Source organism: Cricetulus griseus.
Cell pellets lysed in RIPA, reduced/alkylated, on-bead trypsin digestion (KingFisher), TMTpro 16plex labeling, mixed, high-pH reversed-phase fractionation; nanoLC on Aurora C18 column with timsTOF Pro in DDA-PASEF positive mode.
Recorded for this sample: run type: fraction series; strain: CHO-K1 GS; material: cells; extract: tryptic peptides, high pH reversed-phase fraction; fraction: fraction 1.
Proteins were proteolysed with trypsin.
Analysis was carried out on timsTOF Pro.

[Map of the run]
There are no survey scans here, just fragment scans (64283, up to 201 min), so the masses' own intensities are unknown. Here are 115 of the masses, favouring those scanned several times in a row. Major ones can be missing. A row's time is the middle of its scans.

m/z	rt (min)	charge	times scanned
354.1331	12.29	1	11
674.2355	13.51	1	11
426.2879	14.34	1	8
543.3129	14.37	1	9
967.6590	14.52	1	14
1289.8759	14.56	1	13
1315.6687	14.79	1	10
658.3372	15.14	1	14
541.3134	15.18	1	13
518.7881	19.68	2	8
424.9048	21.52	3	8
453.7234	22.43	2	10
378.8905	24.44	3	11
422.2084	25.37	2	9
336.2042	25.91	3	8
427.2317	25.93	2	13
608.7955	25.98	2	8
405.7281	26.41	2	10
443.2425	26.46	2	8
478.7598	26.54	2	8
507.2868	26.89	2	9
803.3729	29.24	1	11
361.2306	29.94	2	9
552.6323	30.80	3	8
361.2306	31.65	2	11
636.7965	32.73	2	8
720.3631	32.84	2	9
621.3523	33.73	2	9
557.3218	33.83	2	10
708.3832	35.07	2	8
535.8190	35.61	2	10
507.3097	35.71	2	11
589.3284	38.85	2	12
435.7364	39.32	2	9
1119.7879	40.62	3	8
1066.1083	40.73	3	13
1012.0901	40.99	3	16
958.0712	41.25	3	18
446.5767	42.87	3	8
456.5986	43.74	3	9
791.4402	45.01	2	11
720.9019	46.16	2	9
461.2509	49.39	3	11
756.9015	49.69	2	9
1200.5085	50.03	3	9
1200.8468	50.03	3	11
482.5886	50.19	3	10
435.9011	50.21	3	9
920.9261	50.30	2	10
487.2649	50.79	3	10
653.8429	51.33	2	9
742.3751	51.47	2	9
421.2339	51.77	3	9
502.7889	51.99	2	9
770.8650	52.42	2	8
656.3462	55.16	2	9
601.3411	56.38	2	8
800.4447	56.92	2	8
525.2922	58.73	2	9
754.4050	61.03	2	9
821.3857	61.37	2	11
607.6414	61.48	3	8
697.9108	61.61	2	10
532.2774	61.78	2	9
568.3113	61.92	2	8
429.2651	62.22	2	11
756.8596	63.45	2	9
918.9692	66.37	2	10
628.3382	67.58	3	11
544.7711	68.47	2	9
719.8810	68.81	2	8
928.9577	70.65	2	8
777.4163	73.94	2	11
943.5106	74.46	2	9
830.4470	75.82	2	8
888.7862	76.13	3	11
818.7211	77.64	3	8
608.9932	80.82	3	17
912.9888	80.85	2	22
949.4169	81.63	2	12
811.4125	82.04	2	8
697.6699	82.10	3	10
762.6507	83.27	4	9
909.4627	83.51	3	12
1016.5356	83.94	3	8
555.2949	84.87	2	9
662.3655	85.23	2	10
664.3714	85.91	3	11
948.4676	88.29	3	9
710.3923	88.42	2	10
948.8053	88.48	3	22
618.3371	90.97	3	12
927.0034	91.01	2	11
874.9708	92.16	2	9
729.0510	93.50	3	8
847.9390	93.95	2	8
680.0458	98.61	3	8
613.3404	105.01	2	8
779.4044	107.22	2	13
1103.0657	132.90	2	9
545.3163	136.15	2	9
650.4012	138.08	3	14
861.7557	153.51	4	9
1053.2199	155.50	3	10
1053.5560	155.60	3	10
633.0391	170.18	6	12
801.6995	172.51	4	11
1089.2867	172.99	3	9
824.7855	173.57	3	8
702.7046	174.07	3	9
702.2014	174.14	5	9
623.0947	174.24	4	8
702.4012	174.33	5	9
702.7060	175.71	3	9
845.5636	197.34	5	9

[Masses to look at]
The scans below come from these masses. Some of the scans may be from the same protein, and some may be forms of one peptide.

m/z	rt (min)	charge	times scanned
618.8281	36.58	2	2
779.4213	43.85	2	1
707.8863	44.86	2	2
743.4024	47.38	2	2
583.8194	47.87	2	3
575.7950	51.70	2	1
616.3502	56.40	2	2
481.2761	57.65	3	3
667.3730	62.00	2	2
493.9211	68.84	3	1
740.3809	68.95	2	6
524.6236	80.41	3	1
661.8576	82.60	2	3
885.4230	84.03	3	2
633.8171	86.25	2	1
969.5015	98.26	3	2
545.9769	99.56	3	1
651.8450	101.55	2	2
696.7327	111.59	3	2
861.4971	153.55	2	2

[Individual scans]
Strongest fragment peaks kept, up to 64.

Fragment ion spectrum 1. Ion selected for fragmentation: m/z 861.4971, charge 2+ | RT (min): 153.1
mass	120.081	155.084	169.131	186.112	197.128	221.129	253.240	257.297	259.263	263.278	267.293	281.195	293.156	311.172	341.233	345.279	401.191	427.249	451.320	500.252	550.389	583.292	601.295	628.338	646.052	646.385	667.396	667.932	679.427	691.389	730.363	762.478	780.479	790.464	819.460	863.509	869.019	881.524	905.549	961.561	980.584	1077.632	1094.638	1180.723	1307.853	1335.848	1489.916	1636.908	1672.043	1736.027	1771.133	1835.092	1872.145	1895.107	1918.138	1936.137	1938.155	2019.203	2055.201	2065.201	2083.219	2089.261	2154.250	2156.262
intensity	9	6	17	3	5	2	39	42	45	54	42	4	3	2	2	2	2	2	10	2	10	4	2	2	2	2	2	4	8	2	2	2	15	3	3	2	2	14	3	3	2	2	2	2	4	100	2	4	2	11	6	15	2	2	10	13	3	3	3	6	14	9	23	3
Labelled peaks: none
Best match: no confident match
Seems to contain ions of: (tmtpro)-VETGVLK(tmtpro)PGM(ox)VVTFAPVNVTTEVK(tmtpro) (4+, m/z 861.75): y1 451.320 | y2 550.389 | y3 679.427 | y4 780.479 | b5 790.464 | y5 881.524 | y7 1094.638 | b7 1335.848 | b9 1489.916 | b11 1736.027 | b12 1835.092 | b13 1936.137 | b14 2083.219 | b15 2154.250

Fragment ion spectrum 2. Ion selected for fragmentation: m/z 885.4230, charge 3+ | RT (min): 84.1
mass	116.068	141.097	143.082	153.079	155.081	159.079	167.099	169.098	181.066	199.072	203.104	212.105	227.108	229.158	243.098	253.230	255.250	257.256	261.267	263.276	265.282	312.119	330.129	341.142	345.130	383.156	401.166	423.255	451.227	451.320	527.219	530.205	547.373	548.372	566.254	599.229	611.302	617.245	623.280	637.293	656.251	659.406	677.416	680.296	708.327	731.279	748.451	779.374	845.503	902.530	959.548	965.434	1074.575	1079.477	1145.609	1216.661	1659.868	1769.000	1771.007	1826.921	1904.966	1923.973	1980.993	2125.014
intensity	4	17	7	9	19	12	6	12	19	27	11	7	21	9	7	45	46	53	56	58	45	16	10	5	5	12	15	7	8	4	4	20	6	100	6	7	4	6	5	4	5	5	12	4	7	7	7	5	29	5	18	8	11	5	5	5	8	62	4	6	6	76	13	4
Labelled peaks: y1 +K(tmtpro) 451.320 | y2 +P 548.372 | y3 +E 677.416 | y4 +A 748.451 | y5 +P 845.503 | y5 2+ 423.255 | y6 +G 902.530 | y7 +G 959.548 | y8 +D 1074.575 | y9 +A 1145.609 | y10 +A 1216.661 | y17 1826.921 | y18 +P 1923.973 | y19 +G 1980.993 | b2 +(ac)-AE 243.098 | b3 +S 330.129 | b4 +A 401.166 | b5 +E 530.205 | b6 +S 617.245 | b8 +GG 731.279 | y3-H2O 659.406 | b3-H2O 312.119 | b4-H2O 383.156 | b6-H2O 599.229 | b7-H2O 656.251 | internal GGP 212.105 | internal PPGAQ 451.227 | internal PPGAQD 566.254
Best match: (ac)-AESAESGGPPGAQDAAAADGGPAEPK(tmtpro) - confident
Protein: Ubiquilin 1 (Ubqln1, A0A8C2LS57)

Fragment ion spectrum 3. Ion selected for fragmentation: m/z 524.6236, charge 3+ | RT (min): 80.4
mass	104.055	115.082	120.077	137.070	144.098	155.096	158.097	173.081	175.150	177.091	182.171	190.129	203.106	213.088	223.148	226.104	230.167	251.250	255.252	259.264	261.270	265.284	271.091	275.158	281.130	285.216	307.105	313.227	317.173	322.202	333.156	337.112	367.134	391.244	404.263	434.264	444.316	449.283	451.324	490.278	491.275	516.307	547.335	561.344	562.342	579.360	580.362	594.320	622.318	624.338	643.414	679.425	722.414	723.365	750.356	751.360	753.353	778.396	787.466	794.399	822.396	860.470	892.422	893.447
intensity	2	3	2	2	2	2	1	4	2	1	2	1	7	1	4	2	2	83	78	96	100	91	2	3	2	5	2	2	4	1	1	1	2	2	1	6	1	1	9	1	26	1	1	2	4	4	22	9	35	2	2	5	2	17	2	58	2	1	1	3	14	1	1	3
Labelled peaks: y1 +K(tmtpro) 451.324 | y2 +E 580.362 | y3 +V 679.425 | b1 +(tmtpro)-E 434.264 | b2 +G 491.275 | b3 +M 622.318 | b4 +E 751.360 | b5 +A 822.396 | b6 +A 893.447 | y2-H2O 562.342 | a3 594.320 | a4 723.365 | a5 794.399 | imm M 104.055
Best match: (tmtpro)-EGMEAAVEK(tmtpro) - confident
Protein: 5'-3' exoribonuclease (Xrn2, A0A9J7JRX3)

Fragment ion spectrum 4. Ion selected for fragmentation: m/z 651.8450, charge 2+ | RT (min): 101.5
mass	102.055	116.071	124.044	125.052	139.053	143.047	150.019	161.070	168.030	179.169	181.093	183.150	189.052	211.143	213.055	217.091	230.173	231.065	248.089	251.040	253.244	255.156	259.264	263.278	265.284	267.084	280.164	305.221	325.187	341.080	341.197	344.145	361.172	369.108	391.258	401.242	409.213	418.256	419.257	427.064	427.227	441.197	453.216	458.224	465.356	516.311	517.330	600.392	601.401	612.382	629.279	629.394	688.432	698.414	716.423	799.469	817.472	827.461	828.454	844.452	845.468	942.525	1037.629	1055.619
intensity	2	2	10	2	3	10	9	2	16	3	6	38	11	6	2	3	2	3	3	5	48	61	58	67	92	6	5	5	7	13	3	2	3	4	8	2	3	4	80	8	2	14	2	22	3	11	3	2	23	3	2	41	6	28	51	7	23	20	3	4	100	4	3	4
Labelled peaks: y2 +ND 248.089 | y3 +L 361.172 | y4 +P 458.224 | b1 +(tmtpro)-N 419.257 | b2 +P 516.311 | b3 +L 629.394 | b4 +S 716.423 | b5 +E 845.468 | b6 +P 942.525 | y3-NH3 344.145 | y4-NH3 441.197 | b4-H2O 698.414 | b5-H2O 827.461 | a1 391.258 | a3 601.401 | a4 688.432 | a5 817.472 | internal PL-CO 183.150 | internal PL 211.143 | internal PLN 325.187 | imm E 102.055
Best match: (tmtpro)-NPLSEPLND - confident
Protein: Protein-glutamine gamma-glutamyltransferase 2 (Tgm2, G3GXZ0)

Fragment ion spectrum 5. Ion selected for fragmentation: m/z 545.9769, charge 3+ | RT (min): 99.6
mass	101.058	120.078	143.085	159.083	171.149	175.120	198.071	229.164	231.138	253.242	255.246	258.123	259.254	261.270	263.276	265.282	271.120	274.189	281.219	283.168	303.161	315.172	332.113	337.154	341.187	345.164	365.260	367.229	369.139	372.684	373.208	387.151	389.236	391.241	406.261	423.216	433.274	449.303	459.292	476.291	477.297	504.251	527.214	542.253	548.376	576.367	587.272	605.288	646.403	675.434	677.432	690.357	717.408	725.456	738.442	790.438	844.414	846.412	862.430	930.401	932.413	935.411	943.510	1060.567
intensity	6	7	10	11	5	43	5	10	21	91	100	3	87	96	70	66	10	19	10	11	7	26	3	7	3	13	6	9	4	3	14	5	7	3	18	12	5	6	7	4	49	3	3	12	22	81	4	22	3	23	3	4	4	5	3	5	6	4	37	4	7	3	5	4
Labelled peaks: y1 +R 175.120 | y2 +V 274.189 | y4 +DD 504.251 | y5 +T 605.288 | y8 +GTV 862.430 | y10 +VV 1060.567 | b1 +(tmtpro)-T 406.261 | b2 +A 477.297 | b3 +V 576.367 | b4 +V 675.434 | y5-H2O 587.272 | y8-H2O 844.414 | b2-H2O 459.292 | a2 449.303 | a3 548.376
Best match: (tmtpro)-TAVVVGTVTDDVR - confident
Protein: 60S ribosomal protein L18 isoform X2 (Rpl18, A0A9J7JUB5)

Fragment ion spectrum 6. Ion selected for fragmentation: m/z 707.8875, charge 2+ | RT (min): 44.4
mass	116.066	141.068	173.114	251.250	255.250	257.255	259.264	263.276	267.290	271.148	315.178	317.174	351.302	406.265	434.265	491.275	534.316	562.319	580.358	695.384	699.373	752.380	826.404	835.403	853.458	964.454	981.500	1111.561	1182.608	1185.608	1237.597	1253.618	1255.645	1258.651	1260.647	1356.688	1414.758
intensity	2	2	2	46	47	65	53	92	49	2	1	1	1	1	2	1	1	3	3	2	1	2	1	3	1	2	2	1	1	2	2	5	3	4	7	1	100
Labelled peaks: y2 +EK(tmtpro) 580.358 | y5 +SEG 853.458 | y6 +Q 981.500 | b1 +(tmtpro)-E 434.265 | b2 +Q 562.319 | b5 +SEG 835.403 | b6 +E 964.454 | a1 406.265 | a2 534.316 | parent-NH3 2+ 699.373 | parent 1414.758
Best match: (tmtpro)-EQSEGEK(tmtpro) - possible
Protein: Dorsal root ganglia homeobox protein (Drgx, A0A8C2MZ61), if the peptide is right

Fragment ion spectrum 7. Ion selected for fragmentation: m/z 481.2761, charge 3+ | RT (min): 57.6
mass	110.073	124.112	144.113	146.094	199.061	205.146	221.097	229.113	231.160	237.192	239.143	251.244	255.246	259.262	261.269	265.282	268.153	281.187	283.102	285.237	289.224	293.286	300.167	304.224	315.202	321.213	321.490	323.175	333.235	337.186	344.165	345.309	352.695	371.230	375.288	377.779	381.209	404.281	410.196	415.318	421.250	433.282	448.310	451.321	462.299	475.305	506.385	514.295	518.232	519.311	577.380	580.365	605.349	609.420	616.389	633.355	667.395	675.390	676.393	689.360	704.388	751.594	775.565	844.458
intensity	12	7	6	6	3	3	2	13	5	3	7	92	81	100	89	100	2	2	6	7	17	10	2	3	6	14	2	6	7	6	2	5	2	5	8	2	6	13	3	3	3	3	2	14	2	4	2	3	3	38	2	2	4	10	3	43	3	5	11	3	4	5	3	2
Labelled peaks: y1 +K(tmtpro) 451.321 | y2 +E 580.365 | y3 +S 667.395 | b1 +(tmtpro)-V 404.281 | b2 +D 519.311 | b3 +N 633.355 | b4 +A 704.388 | b6-H2O 844.458 | a4 676.393
Best match: (tmtpro)-VDNAASEK(tmtpro) - probable
Protein: Cleavage stimulation factor subunit 2 (H671_xg19947, A0A061HV68)

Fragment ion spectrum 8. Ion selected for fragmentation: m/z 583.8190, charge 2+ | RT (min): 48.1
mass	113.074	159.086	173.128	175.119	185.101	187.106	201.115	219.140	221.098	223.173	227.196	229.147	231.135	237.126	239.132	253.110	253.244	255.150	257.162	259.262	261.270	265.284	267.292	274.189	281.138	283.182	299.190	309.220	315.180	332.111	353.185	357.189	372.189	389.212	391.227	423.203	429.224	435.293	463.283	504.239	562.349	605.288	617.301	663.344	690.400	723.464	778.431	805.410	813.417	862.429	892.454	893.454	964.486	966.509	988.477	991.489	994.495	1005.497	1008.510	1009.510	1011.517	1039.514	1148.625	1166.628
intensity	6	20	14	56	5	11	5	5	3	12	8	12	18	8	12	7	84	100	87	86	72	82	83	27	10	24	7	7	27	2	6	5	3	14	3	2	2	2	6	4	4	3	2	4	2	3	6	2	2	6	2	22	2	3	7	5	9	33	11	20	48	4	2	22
Against scan 5, the neutral mass is about 469.29 Da lighter. The peaks in common include that scan's y1, y2, y4 and y5.
Labelled peaks: y1 +R 175.119 | y2 +V 274.189 | y3 +D 389.212 | y4 +D 504.239 | y5 +T 605.288 | y7 +TV 805.410 | b2 +(tmtpro)-GT 463.283 | b3 +V 562.349 | b5 +TD 778.431 | b6 +D 893.454 | y2-NH3 257.162 | y3-NH3 372.189 | a2 435.293 | parent 1166.628 | internal TDD 332.111
Best match: (tmtpro)-GTVTDDVR - confident
Protein: 60S ribosomal protein L18 isoform X2 (Rpl18, A0A9J7JUB5)

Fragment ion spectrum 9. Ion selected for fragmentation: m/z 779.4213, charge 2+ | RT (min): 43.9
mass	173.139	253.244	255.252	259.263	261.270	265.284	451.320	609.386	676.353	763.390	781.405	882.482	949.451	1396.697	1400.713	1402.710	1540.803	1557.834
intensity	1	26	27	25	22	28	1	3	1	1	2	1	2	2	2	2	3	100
Labelled peaks: y1 +K(tmtpro) 451.320 | y3 +SA 609.386 | y6 +SAD 882.482 | b4 676.353 | b5 +S 763.390 | b7 +AD 949.451 | parent 1557.834
Best match: (tmtpro)-GNAESADSAK(tmtpro) - probable
Protein: SR-related and CTD-associated factor 4 isoform X2 (Scaf4, A0A9J7K5A9)

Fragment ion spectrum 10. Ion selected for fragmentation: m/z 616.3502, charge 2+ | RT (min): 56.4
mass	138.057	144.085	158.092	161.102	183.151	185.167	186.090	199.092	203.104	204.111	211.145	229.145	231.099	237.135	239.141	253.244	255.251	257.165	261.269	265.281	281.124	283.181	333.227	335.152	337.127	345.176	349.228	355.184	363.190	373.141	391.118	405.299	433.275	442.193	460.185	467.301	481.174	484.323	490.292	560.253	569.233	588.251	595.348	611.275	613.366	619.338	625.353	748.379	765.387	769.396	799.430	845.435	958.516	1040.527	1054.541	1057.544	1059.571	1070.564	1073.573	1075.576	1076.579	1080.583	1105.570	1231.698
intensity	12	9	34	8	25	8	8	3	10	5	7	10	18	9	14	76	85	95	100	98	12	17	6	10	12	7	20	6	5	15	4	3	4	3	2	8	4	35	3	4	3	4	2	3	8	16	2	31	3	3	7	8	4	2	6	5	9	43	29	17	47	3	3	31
Labelled peaks: y4 484.323 | y5 +E 613.366 | y7 +GE 799.430 | b1 +(tmtpro)-Q 433.275 | b2 +G 490.292 | b3 +E 619.338 | b4 +E 748.379 | b5 +P 845.435 | b6 +L 958.516 | y1-NH3 158.092 | y4-NH3 467.301 | y6-NH3 2+ 363.190 | parent 1231.698
Best match: (tmtpro)-QGEEPLVR - confident
Protein: Zinc finger CCCH domain-containing protein 11A isoform X4 (Zc3h11a, A0A9J7GXN8)

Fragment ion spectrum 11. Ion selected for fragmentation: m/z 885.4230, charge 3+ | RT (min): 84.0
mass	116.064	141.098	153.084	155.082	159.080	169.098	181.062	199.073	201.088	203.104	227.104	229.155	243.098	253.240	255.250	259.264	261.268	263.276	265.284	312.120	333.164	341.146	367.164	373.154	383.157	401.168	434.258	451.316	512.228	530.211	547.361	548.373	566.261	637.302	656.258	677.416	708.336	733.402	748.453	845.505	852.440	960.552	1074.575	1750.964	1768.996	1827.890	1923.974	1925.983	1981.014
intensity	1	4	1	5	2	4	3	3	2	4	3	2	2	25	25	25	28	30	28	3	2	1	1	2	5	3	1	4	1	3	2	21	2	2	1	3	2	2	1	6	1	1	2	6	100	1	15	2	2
Same precursor as scan 2 and at about the same time. Recurring here: that scan's b5, y1, y2, y3, y4, y5, y8 and y18.
Labelled peaks: y1 +K(tmtpro) 451.316 | y2 +P 548.373 | y3 +E 677.416 | y4 +A 748.453 | y5 +P 845.505 | y8 +DGG 1074.575 | y18 1923.974 | b2 +(ac)-AE 243.098 | b4 +SA 401.168 | b5 +E 530.211 | b3-H2O 312.120 | b4-H2O 383.157 | b7-H2O 656.258
Best match: (ac)-AESAESGGPPGAQDAAAADGGPAEPK(tmtpro) - probable
Protein: Ubiquilin 1 (Ubqln1, A0A8C2LS57)

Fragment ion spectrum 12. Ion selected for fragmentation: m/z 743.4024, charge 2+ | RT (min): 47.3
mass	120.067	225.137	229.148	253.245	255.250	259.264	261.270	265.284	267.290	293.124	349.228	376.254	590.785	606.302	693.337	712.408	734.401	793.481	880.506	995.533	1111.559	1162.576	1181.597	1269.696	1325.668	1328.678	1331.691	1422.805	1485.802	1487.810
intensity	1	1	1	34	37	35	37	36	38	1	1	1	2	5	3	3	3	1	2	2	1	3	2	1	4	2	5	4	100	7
Labelled peaks: y5 793.481 | y6 +S 880.506 | y7 +D 995.533 | b1 +(tmtpro)-A 376.254 | b3 +DD 606.302 | b4 +S 693.337 | parent-H2O 2+ 734.401 | parent 1485.802
Best match: (tmtpro)-ADDSPSGTK(tmtpro) - probable
Protein: Zinc finger CCCH domain-containing protein 11A isoform X4 (Zc3h11a, A0A9J7GXN8)

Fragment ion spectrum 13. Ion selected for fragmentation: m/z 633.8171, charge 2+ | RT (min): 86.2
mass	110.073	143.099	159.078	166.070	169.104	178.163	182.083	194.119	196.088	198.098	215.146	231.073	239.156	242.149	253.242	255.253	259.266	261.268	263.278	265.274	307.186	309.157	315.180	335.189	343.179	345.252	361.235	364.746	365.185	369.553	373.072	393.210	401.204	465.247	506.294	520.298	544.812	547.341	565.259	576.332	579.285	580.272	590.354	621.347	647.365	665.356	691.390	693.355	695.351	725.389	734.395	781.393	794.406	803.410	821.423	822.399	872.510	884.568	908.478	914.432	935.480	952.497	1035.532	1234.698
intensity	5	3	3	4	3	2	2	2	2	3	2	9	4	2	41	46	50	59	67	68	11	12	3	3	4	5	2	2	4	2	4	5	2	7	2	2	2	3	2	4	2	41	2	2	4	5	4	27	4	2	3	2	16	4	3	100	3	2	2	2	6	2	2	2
Labelled peaks: b1 +(tmtpro)-C(cam) 465.247 | b2 +D 580.272 | b3 +L 693.355 | b4 +E 822.399 | b5 +I 935.480 | a3 665.356 | a4 794.406
Best match: (tmtpro)-C(cam)DLEIQAN - probable
Protein: Protein-glutamine gamma-glutamyltransferase 2 (Tgm2, G3GXZ0)

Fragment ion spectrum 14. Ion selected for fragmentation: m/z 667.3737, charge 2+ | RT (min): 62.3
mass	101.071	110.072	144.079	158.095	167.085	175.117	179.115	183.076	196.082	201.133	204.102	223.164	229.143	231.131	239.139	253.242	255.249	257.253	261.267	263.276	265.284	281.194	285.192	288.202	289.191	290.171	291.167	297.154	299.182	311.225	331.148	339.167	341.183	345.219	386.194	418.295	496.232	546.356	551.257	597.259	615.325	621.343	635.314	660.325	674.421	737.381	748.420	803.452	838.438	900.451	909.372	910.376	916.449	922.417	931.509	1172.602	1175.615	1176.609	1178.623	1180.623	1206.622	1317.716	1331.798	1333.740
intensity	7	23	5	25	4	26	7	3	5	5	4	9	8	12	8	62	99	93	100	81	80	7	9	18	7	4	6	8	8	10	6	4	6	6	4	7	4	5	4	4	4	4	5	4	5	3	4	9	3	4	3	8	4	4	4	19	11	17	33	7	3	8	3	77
Labelled peaks: y1 +R 175.117 | y2 +L 288.202 | y5 +EQD 660.325 | y7 +QQ 916.449 | b1 +(tmtpro)-L 418.295 | b2 +Q 546.356 | b3 +Q 674.421 | b4 +E 803.452 | b5 +Q 931.509 | y1-NH3 158.095 | y3-NH3 386.194 | imm Q 101.071
Best match: (tmtpro)-LQQEQDLR - probable
Protein: PH-interacting protein (Phip, A0A9J7GZL1)

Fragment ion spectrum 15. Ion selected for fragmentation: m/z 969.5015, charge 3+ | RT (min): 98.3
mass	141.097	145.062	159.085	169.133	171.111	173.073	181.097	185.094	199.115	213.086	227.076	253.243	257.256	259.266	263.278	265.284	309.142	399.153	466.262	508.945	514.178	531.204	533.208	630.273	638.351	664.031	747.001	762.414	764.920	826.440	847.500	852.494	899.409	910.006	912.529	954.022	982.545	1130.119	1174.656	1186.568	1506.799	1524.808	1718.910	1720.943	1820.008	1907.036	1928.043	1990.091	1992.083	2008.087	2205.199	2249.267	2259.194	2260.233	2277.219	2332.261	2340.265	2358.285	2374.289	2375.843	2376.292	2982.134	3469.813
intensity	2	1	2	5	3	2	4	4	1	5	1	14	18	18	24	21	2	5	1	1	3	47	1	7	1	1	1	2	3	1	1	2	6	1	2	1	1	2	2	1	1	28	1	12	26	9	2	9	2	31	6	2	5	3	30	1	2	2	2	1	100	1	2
Labelled peaks: y5 531.204 | y6 +V 630.273 | y9 +PTA 899.409 | y12 +VST 1186.568 | b9 1524.808 | b11 +PV 1720.943 | b12 +V 1820.008 | b13 +S 1907.036 | b13 2+ 954.022 | b14 +T 2008.087 | b17 +PTA 2277.219 | b18 +V 2376.292 | y5-NH3 514.178 | b9-H2O 1506.799 | b14-H2O 1990.091 | b17-H2O 2+ 1130.119 | b18-H2O 2358.285 | internal AV 171.111 | internal PD-CO 185.094 | internal PD 213.086 | internal PDGE 399.153
Best match: (tmtpro)-GGDNVSEEK(tmtpro)PVVSTPTAVPDGEN - probable
Protein: Thioredoxin-related transmembrane protein 2 (Tmx2, G3HRH4)

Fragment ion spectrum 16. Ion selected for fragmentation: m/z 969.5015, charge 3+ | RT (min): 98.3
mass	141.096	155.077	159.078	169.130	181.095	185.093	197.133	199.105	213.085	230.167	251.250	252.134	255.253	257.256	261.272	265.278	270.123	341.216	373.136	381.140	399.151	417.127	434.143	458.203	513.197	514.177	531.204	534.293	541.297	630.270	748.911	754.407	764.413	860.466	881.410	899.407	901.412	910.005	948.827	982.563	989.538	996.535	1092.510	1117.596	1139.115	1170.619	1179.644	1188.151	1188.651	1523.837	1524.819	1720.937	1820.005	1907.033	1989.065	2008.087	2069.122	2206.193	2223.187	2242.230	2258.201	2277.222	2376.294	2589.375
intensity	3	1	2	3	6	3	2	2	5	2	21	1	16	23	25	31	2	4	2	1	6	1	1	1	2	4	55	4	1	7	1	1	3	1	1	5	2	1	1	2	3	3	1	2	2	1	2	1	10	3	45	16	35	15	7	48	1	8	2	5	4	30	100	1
Same precursor as scan 15 and at about the same time. Recurring here: scan 15's b12, b13, b14, b17, b18, y5, y6 and y9.
Labelled peaks: y5 531.204 | y6 +V 630.270 | y9 +PTA 899.407 | b8 1092.510 | b9 +K(tmtpro) 1524.819 | b11 +PV 1720.937 | b12 +V 1820.005 | b13 +S 1907.033 | b14 +T 2008.087 | b16 +PT 2206.193 | b17 +A 2277.222 | b17 2+ 1139.115 | b18 +V 2376.294 | b18 2+ 1188.651 | y4-NH3 417.127 | y5-H2O 513.197 | y5-NH3 514.177 | b18-H2O 2+ 1179.644 | internal PD-CO 185.093 | internal PD 213.085 | internal PDGE 399.151
Best match: (tmtpro)-GGDNVSEEK(tmtpro)PVVSTPTAVPDGEN - probable
Protein: Thioredoxin-related transmembrane protein 2 (Tmx2, G3HRH4)

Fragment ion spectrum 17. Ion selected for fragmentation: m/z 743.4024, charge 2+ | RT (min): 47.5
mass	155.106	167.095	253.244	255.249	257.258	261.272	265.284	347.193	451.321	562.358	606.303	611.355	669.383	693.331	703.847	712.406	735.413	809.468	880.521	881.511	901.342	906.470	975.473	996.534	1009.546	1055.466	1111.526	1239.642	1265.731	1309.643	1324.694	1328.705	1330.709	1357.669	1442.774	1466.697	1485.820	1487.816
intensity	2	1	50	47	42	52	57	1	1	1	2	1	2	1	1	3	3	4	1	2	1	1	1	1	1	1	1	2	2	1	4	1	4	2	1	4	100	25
Same precursor as scan 12 and at about the same time. The peaks in common include that scan's b3, b4 and y6.
Labelled peaks: y1 +K(tmtpro) 451.321 | y6 880.521 | b3 +(tmtpro)-ADD 606.303 | b4 +S 693.331
Best match: (tmtpro)-ADDSPSGTK(tmtpro) - probable
Protein: Zinc finger CCCH domain-containing protein 11A isoform X4 (Zc3h11a, A0A9J7GXN8)

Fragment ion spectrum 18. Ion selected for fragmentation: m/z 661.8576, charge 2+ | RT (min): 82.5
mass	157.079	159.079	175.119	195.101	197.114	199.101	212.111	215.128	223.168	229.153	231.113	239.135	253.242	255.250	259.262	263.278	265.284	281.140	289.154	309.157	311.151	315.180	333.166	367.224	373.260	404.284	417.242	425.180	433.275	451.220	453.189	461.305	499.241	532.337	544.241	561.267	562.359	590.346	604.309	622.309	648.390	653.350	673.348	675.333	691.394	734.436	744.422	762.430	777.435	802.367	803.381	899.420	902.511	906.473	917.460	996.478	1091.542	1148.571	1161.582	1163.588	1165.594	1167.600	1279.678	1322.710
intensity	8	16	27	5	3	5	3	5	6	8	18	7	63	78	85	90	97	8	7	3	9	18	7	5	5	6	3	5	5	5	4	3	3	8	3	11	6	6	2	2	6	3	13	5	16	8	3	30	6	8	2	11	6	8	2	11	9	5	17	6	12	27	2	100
Labelled peaks: y1 +R 175.119 | y3 +LE 417.242 | y5 +EE 675.333 | y7 +IE 917.460 | b3 +(tmtpro)-TIE 648.390 | b4 +E 777.435 | b5 +E 906.473 | parent-NH3 2+ 653.350 | parent 1322.710
Best match: (tmtpro)-TIEEELER - probable
Protein: Thioredoxin-related transmembrane protein 2 (Tmx2, G3HRH4)

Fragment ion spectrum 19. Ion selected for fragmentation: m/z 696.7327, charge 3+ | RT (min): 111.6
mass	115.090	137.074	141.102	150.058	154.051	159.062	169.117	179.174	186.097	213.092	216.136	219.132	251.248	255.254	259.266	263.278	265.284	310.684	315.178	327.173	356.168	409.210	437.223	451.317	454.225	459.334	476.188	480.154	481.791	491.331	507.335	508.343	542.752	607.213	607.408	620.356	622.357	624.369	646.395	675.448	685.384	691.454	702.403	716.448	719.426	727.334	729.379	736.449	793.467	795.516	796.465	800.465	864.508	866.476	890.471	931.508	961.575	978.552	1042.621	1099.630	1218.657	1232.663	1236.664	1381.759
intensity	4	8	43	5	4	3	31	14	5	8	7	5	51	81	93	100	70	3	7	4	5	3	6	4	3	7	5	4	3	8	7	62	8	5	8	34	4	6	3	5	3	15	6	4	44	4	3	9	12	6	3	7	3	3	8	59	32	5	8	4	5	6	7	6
Labelled peaks: y1 +K(tmtpro) 451.317 | y2 +G 508.343 | y3 +V 607.408 | y4 +E 736.449 | y5 +G 793.467 | y6 +A 864.508 | y7 +P 961.575 | y11 2+ 685.384 | b3 +(tmtpro)-SVE 620.356 | b4 +V 719.426 | b6 +PD 931.508 | y8-H2O 1042.621 | internal VPDP 409.210 | internal PAGEV 454.225
Best match: (tmtpro)-SVEVPDPVPAGEVGK(tmtpro) - confident
Protein: Protein-glutamine gamma-glutamyltransferase 2 (Tgm2, G3GXZ0)

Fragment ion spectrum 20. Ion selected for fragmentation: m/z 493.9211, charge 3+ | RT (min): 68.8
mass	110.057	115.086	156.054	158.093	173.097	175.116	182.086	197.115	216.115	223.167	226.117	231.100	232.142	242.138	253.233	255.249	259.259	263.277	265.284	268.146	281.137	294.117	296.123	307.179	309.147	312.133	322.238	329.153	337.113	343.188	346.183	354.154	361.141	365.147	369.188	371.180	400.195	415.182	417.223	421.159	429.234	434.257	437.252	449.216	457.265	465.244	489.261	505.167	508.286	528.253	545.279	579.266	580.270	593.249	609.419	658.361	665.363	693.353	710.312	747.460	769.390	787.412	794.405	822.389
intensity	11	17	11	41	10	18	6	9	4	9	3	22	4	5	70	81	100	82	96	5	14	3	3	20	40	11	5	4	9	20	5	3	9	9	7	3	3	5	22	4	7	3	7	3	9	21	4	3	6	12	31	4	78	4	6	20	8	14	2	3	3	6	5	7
Relative to scan 13, the neutral mass is about 213.12 Da heavier. Shared peaks include scan 13's b1, b2, b3 and b4.
Labelled peaks: y1 +R 175.116 | y2 +G 232.142 | y3 +N 346.183 | y4 +A 417.223 | y5 +Q 545.279 | y6 +I 658.361 | y7 +E 787.412 | b1 +(tmtpro)-C(cam) 465.244 | b2 +D 580.270 | b3 +L 693.353 | b4 +E 822.389 | y1-NH3 158.093 | y3-NH3 329.153 | y4-NH3 400.195 | y5-NH3 528.253 | y7-H2O 769.390 | a1 437.252 | a3 665.363 | a4 794.405
Best match: (tmtpro)-C(cam)DLEIQANGR - confident
Protein: Protein-glutamine gamma-glutamyltransferase 2 (Tgm2, G3GXZ0)

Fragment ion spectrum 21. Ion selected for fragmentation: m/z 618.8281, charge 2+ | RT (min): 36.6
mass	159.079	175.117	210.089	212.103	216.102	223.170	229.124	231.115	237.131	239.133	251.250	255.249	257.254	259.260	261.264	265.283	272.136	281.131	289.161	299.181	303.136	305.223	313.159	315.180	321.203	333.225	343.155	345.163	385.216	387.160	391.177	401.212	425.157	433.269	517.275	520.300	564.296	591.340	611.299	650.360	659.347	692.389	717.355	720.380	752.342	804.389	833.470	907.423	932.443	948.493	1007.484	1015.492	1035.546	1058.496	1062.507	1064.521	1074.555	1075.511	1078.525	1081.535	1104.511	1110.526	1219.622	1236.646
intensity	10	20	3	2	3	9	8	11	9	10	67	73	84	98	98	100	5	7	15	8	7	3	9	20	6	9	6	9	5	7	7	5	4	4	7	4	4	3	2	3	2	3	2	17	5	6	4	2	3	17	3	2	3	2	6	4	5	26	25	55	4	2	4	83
Labelled peaks: y1 +R 175.117 | y2 +N 289.161 | y4 +LD 517.275 | y6 +AE 717.355 | y7 +S 804.389 | b1 +(tmtpro)-Q 433.269 | b2 +S 520.300 | b3 +A 591.340 | b4 +E 720.380 | b5 +L 833.470 | b6 +D 948.493 | y2-NH3 272.136 | y3-NH3 387.160 | a4 692.389 | parent 1236.646
Best match: (tmtpro)-QSAELDNR - probable
Protein: RUN and FYVE domain containing 3 (A0A8C2MTI0)

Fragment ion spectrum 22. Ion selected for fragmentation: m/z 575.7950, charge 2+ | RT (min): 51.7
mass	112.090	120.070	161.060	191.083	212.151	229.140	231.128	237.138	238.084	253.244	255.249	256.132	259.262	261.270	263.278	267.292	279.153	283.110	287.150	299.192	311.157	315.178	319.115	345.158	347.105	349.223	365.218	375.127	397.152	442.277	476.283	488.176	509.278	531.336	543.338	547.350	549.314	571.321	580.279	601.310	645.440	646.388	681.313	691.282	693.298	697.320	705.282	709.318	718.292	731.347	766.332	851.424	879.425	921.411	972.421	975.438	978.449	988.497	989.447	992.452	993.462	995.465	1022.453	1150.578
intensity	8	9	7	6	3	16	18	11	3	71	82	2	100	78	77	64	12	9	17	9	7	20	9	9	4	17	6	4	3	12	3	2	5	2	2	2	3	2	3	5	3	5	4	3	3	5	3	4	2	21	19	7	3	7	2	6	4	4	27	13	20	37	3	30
Labelled peaks: y4 442.277 | y5 +E 571.321 | y6 +C(cam) 731.347 | b2 +(tmtpro)-DC(cam) 580.279 | b3 +E 709.318 | b4 +G 766.332 | b5 +L 879.425 | a3 681.313 | a5 851.424
Best match: (tmtpro)-DC(cam)EGLPR - probable
Protein: 5'-3' exoribonuclease (Xrn2, A0A9J7JRX3)

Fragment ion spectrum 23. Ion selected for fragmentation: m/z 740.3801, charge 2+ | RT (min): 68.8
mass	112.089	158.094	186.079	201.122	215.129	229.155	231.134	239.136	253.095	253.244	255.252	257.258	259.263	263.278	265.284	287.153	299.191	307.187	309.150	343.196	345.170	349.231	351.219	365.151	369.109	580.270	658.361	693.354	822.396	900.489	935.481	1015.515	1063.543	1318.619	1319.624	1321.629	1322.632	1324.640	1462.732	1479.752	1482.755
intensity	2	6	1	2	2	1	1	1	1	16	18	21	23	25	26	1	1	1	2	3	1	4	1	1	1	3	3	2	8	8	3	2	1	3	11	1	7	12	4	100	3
The same neutral mass as scan 20, in a different charge state and at about the same time. Shared peaks include scan 20's b2, b3, b4 and y6.
Labelled peaks: y6 658.361 | y8 +LE 900.489 | y9 +D 1015.515 | b2 +(tmtpro)-C(cam)D 580.270 | b3 +L 693.354 | b4 +E 822.396 | b5 +I 935.481 | b6 +Q 1063.543 | y1-NH3 158.094 | parent 1479.752
Best match: (tmtpro)-C(cam)DLEIQANGR - probable
Protein: Protein-glutamine gamma-glutamyltransferase 2 (Tgm2, G3GXZ0)

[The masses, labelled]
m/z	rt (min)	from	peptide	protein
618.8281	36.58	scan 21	(tmtpro)-QSAELDNR	RUN and FYVE domain containing 3 (A0A8C2MTI0)
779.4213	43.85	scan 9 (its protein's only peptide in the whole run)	(tmtpro)-GNAESADSAK(tmtpro)	Scaf4 (rests on one peptide)
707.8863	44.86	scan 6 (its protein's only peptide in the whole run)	(tmtpro)-EQSEGEK(tmtpro) (only a guess)	Drgx, if the peptide is right (rests on one peptide)
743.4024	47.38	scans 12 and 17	(tmtpro)-ADDSPSGTK(tmtpro)	Zc3h11a
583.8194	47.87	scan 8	(tmtpro)-GTVTDDVR	Rpl18
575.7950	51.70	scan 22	(tmtpro)-DC(cam)EGLPR	Xrn2
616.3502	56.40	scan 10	(tmtpro)-QGEEPLVR	Zc3h11a
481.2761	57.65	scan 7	(tmtpro)-VDNAASEK(tmtpro)	Cleavage stimulation factor subunit 2 (A0A061HV68)
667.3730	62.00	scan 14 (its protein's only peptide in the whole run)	(tmtpro)-LQQEQDLR	Phip (rests on one peptide)
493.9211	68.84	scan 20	(tmtpro)-C(cam)DLEIQANGR	Tgm2
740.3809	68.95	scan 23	(tmtpro)-C(cam)DLEIQANGR	Tgm2
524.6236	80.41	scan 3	(tmtpro)-EGMEAAVEK(tmtpro)	Xrn2
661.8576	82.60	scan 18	(tmtpro)-TIEEELER	Tmx2
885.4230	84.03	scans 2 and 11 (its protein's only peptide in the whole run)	(ac)-AESAESGGPPGAQDAAAADGGPAEPK(tmtpro)	Ubqln1 (rests on one peptide)
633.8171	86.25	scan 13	(tmtpro)-C(cam)DLEIQAN	Tgm2
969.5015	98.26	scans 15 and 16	(tmtpro)-GGDNVSEEK(tmtpro)PVVSTPTAVPDGEN	Tmx2
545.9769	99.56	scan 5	(tmtpro)-TAVVVGTVTDDVR	Rpl18
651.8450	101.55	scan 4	(tmtpro)-NPLSEPLND	Tgm2
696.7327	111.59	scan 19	(tmtpro)-SVEVPDPVPAGEVGK(tmtpro)	Tgm2
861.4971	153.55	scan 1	unassigned	-

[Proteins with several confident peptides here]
- Scans 3 and 22: 2 peptides of 5'-3' exoribonuclease (Xrn2, A0A9J7JRX3). These scans cover residues 124-132 and 275-281 of its 948 residues.
- Scans 4, 13, 19, 20 and 23: 4 peptides of Protein-glutamine gamma-glutamyltransferase 2 (Tgm2, G3GXZ0). These scans cover residues 10-19, 610-618 and 634-648 of its 686 residues.
- Scans 5 and 8: 2 peptides of 60S ribosomal protein L18 isoform X2 (Rpl18, A0A9J7JUB5). These scans cover residues 79-91 of its 188 residues.
- Scans 10, 12 and 17: 2 peptides of Zinc finger CCCH domain-containing protein 11A isoform X4 (Zc3h11a, A0A9J7GXN8). These scans cover residues 270-277 and 365-373 of its 791 residues.
- Scans 15, 16 and 18: 2 peptides of Thioredoxin-related transmembrane protein 2 (Tmx2, G3HRH4). These scans cover residues 145-152 and 270-292 of its 296 residues.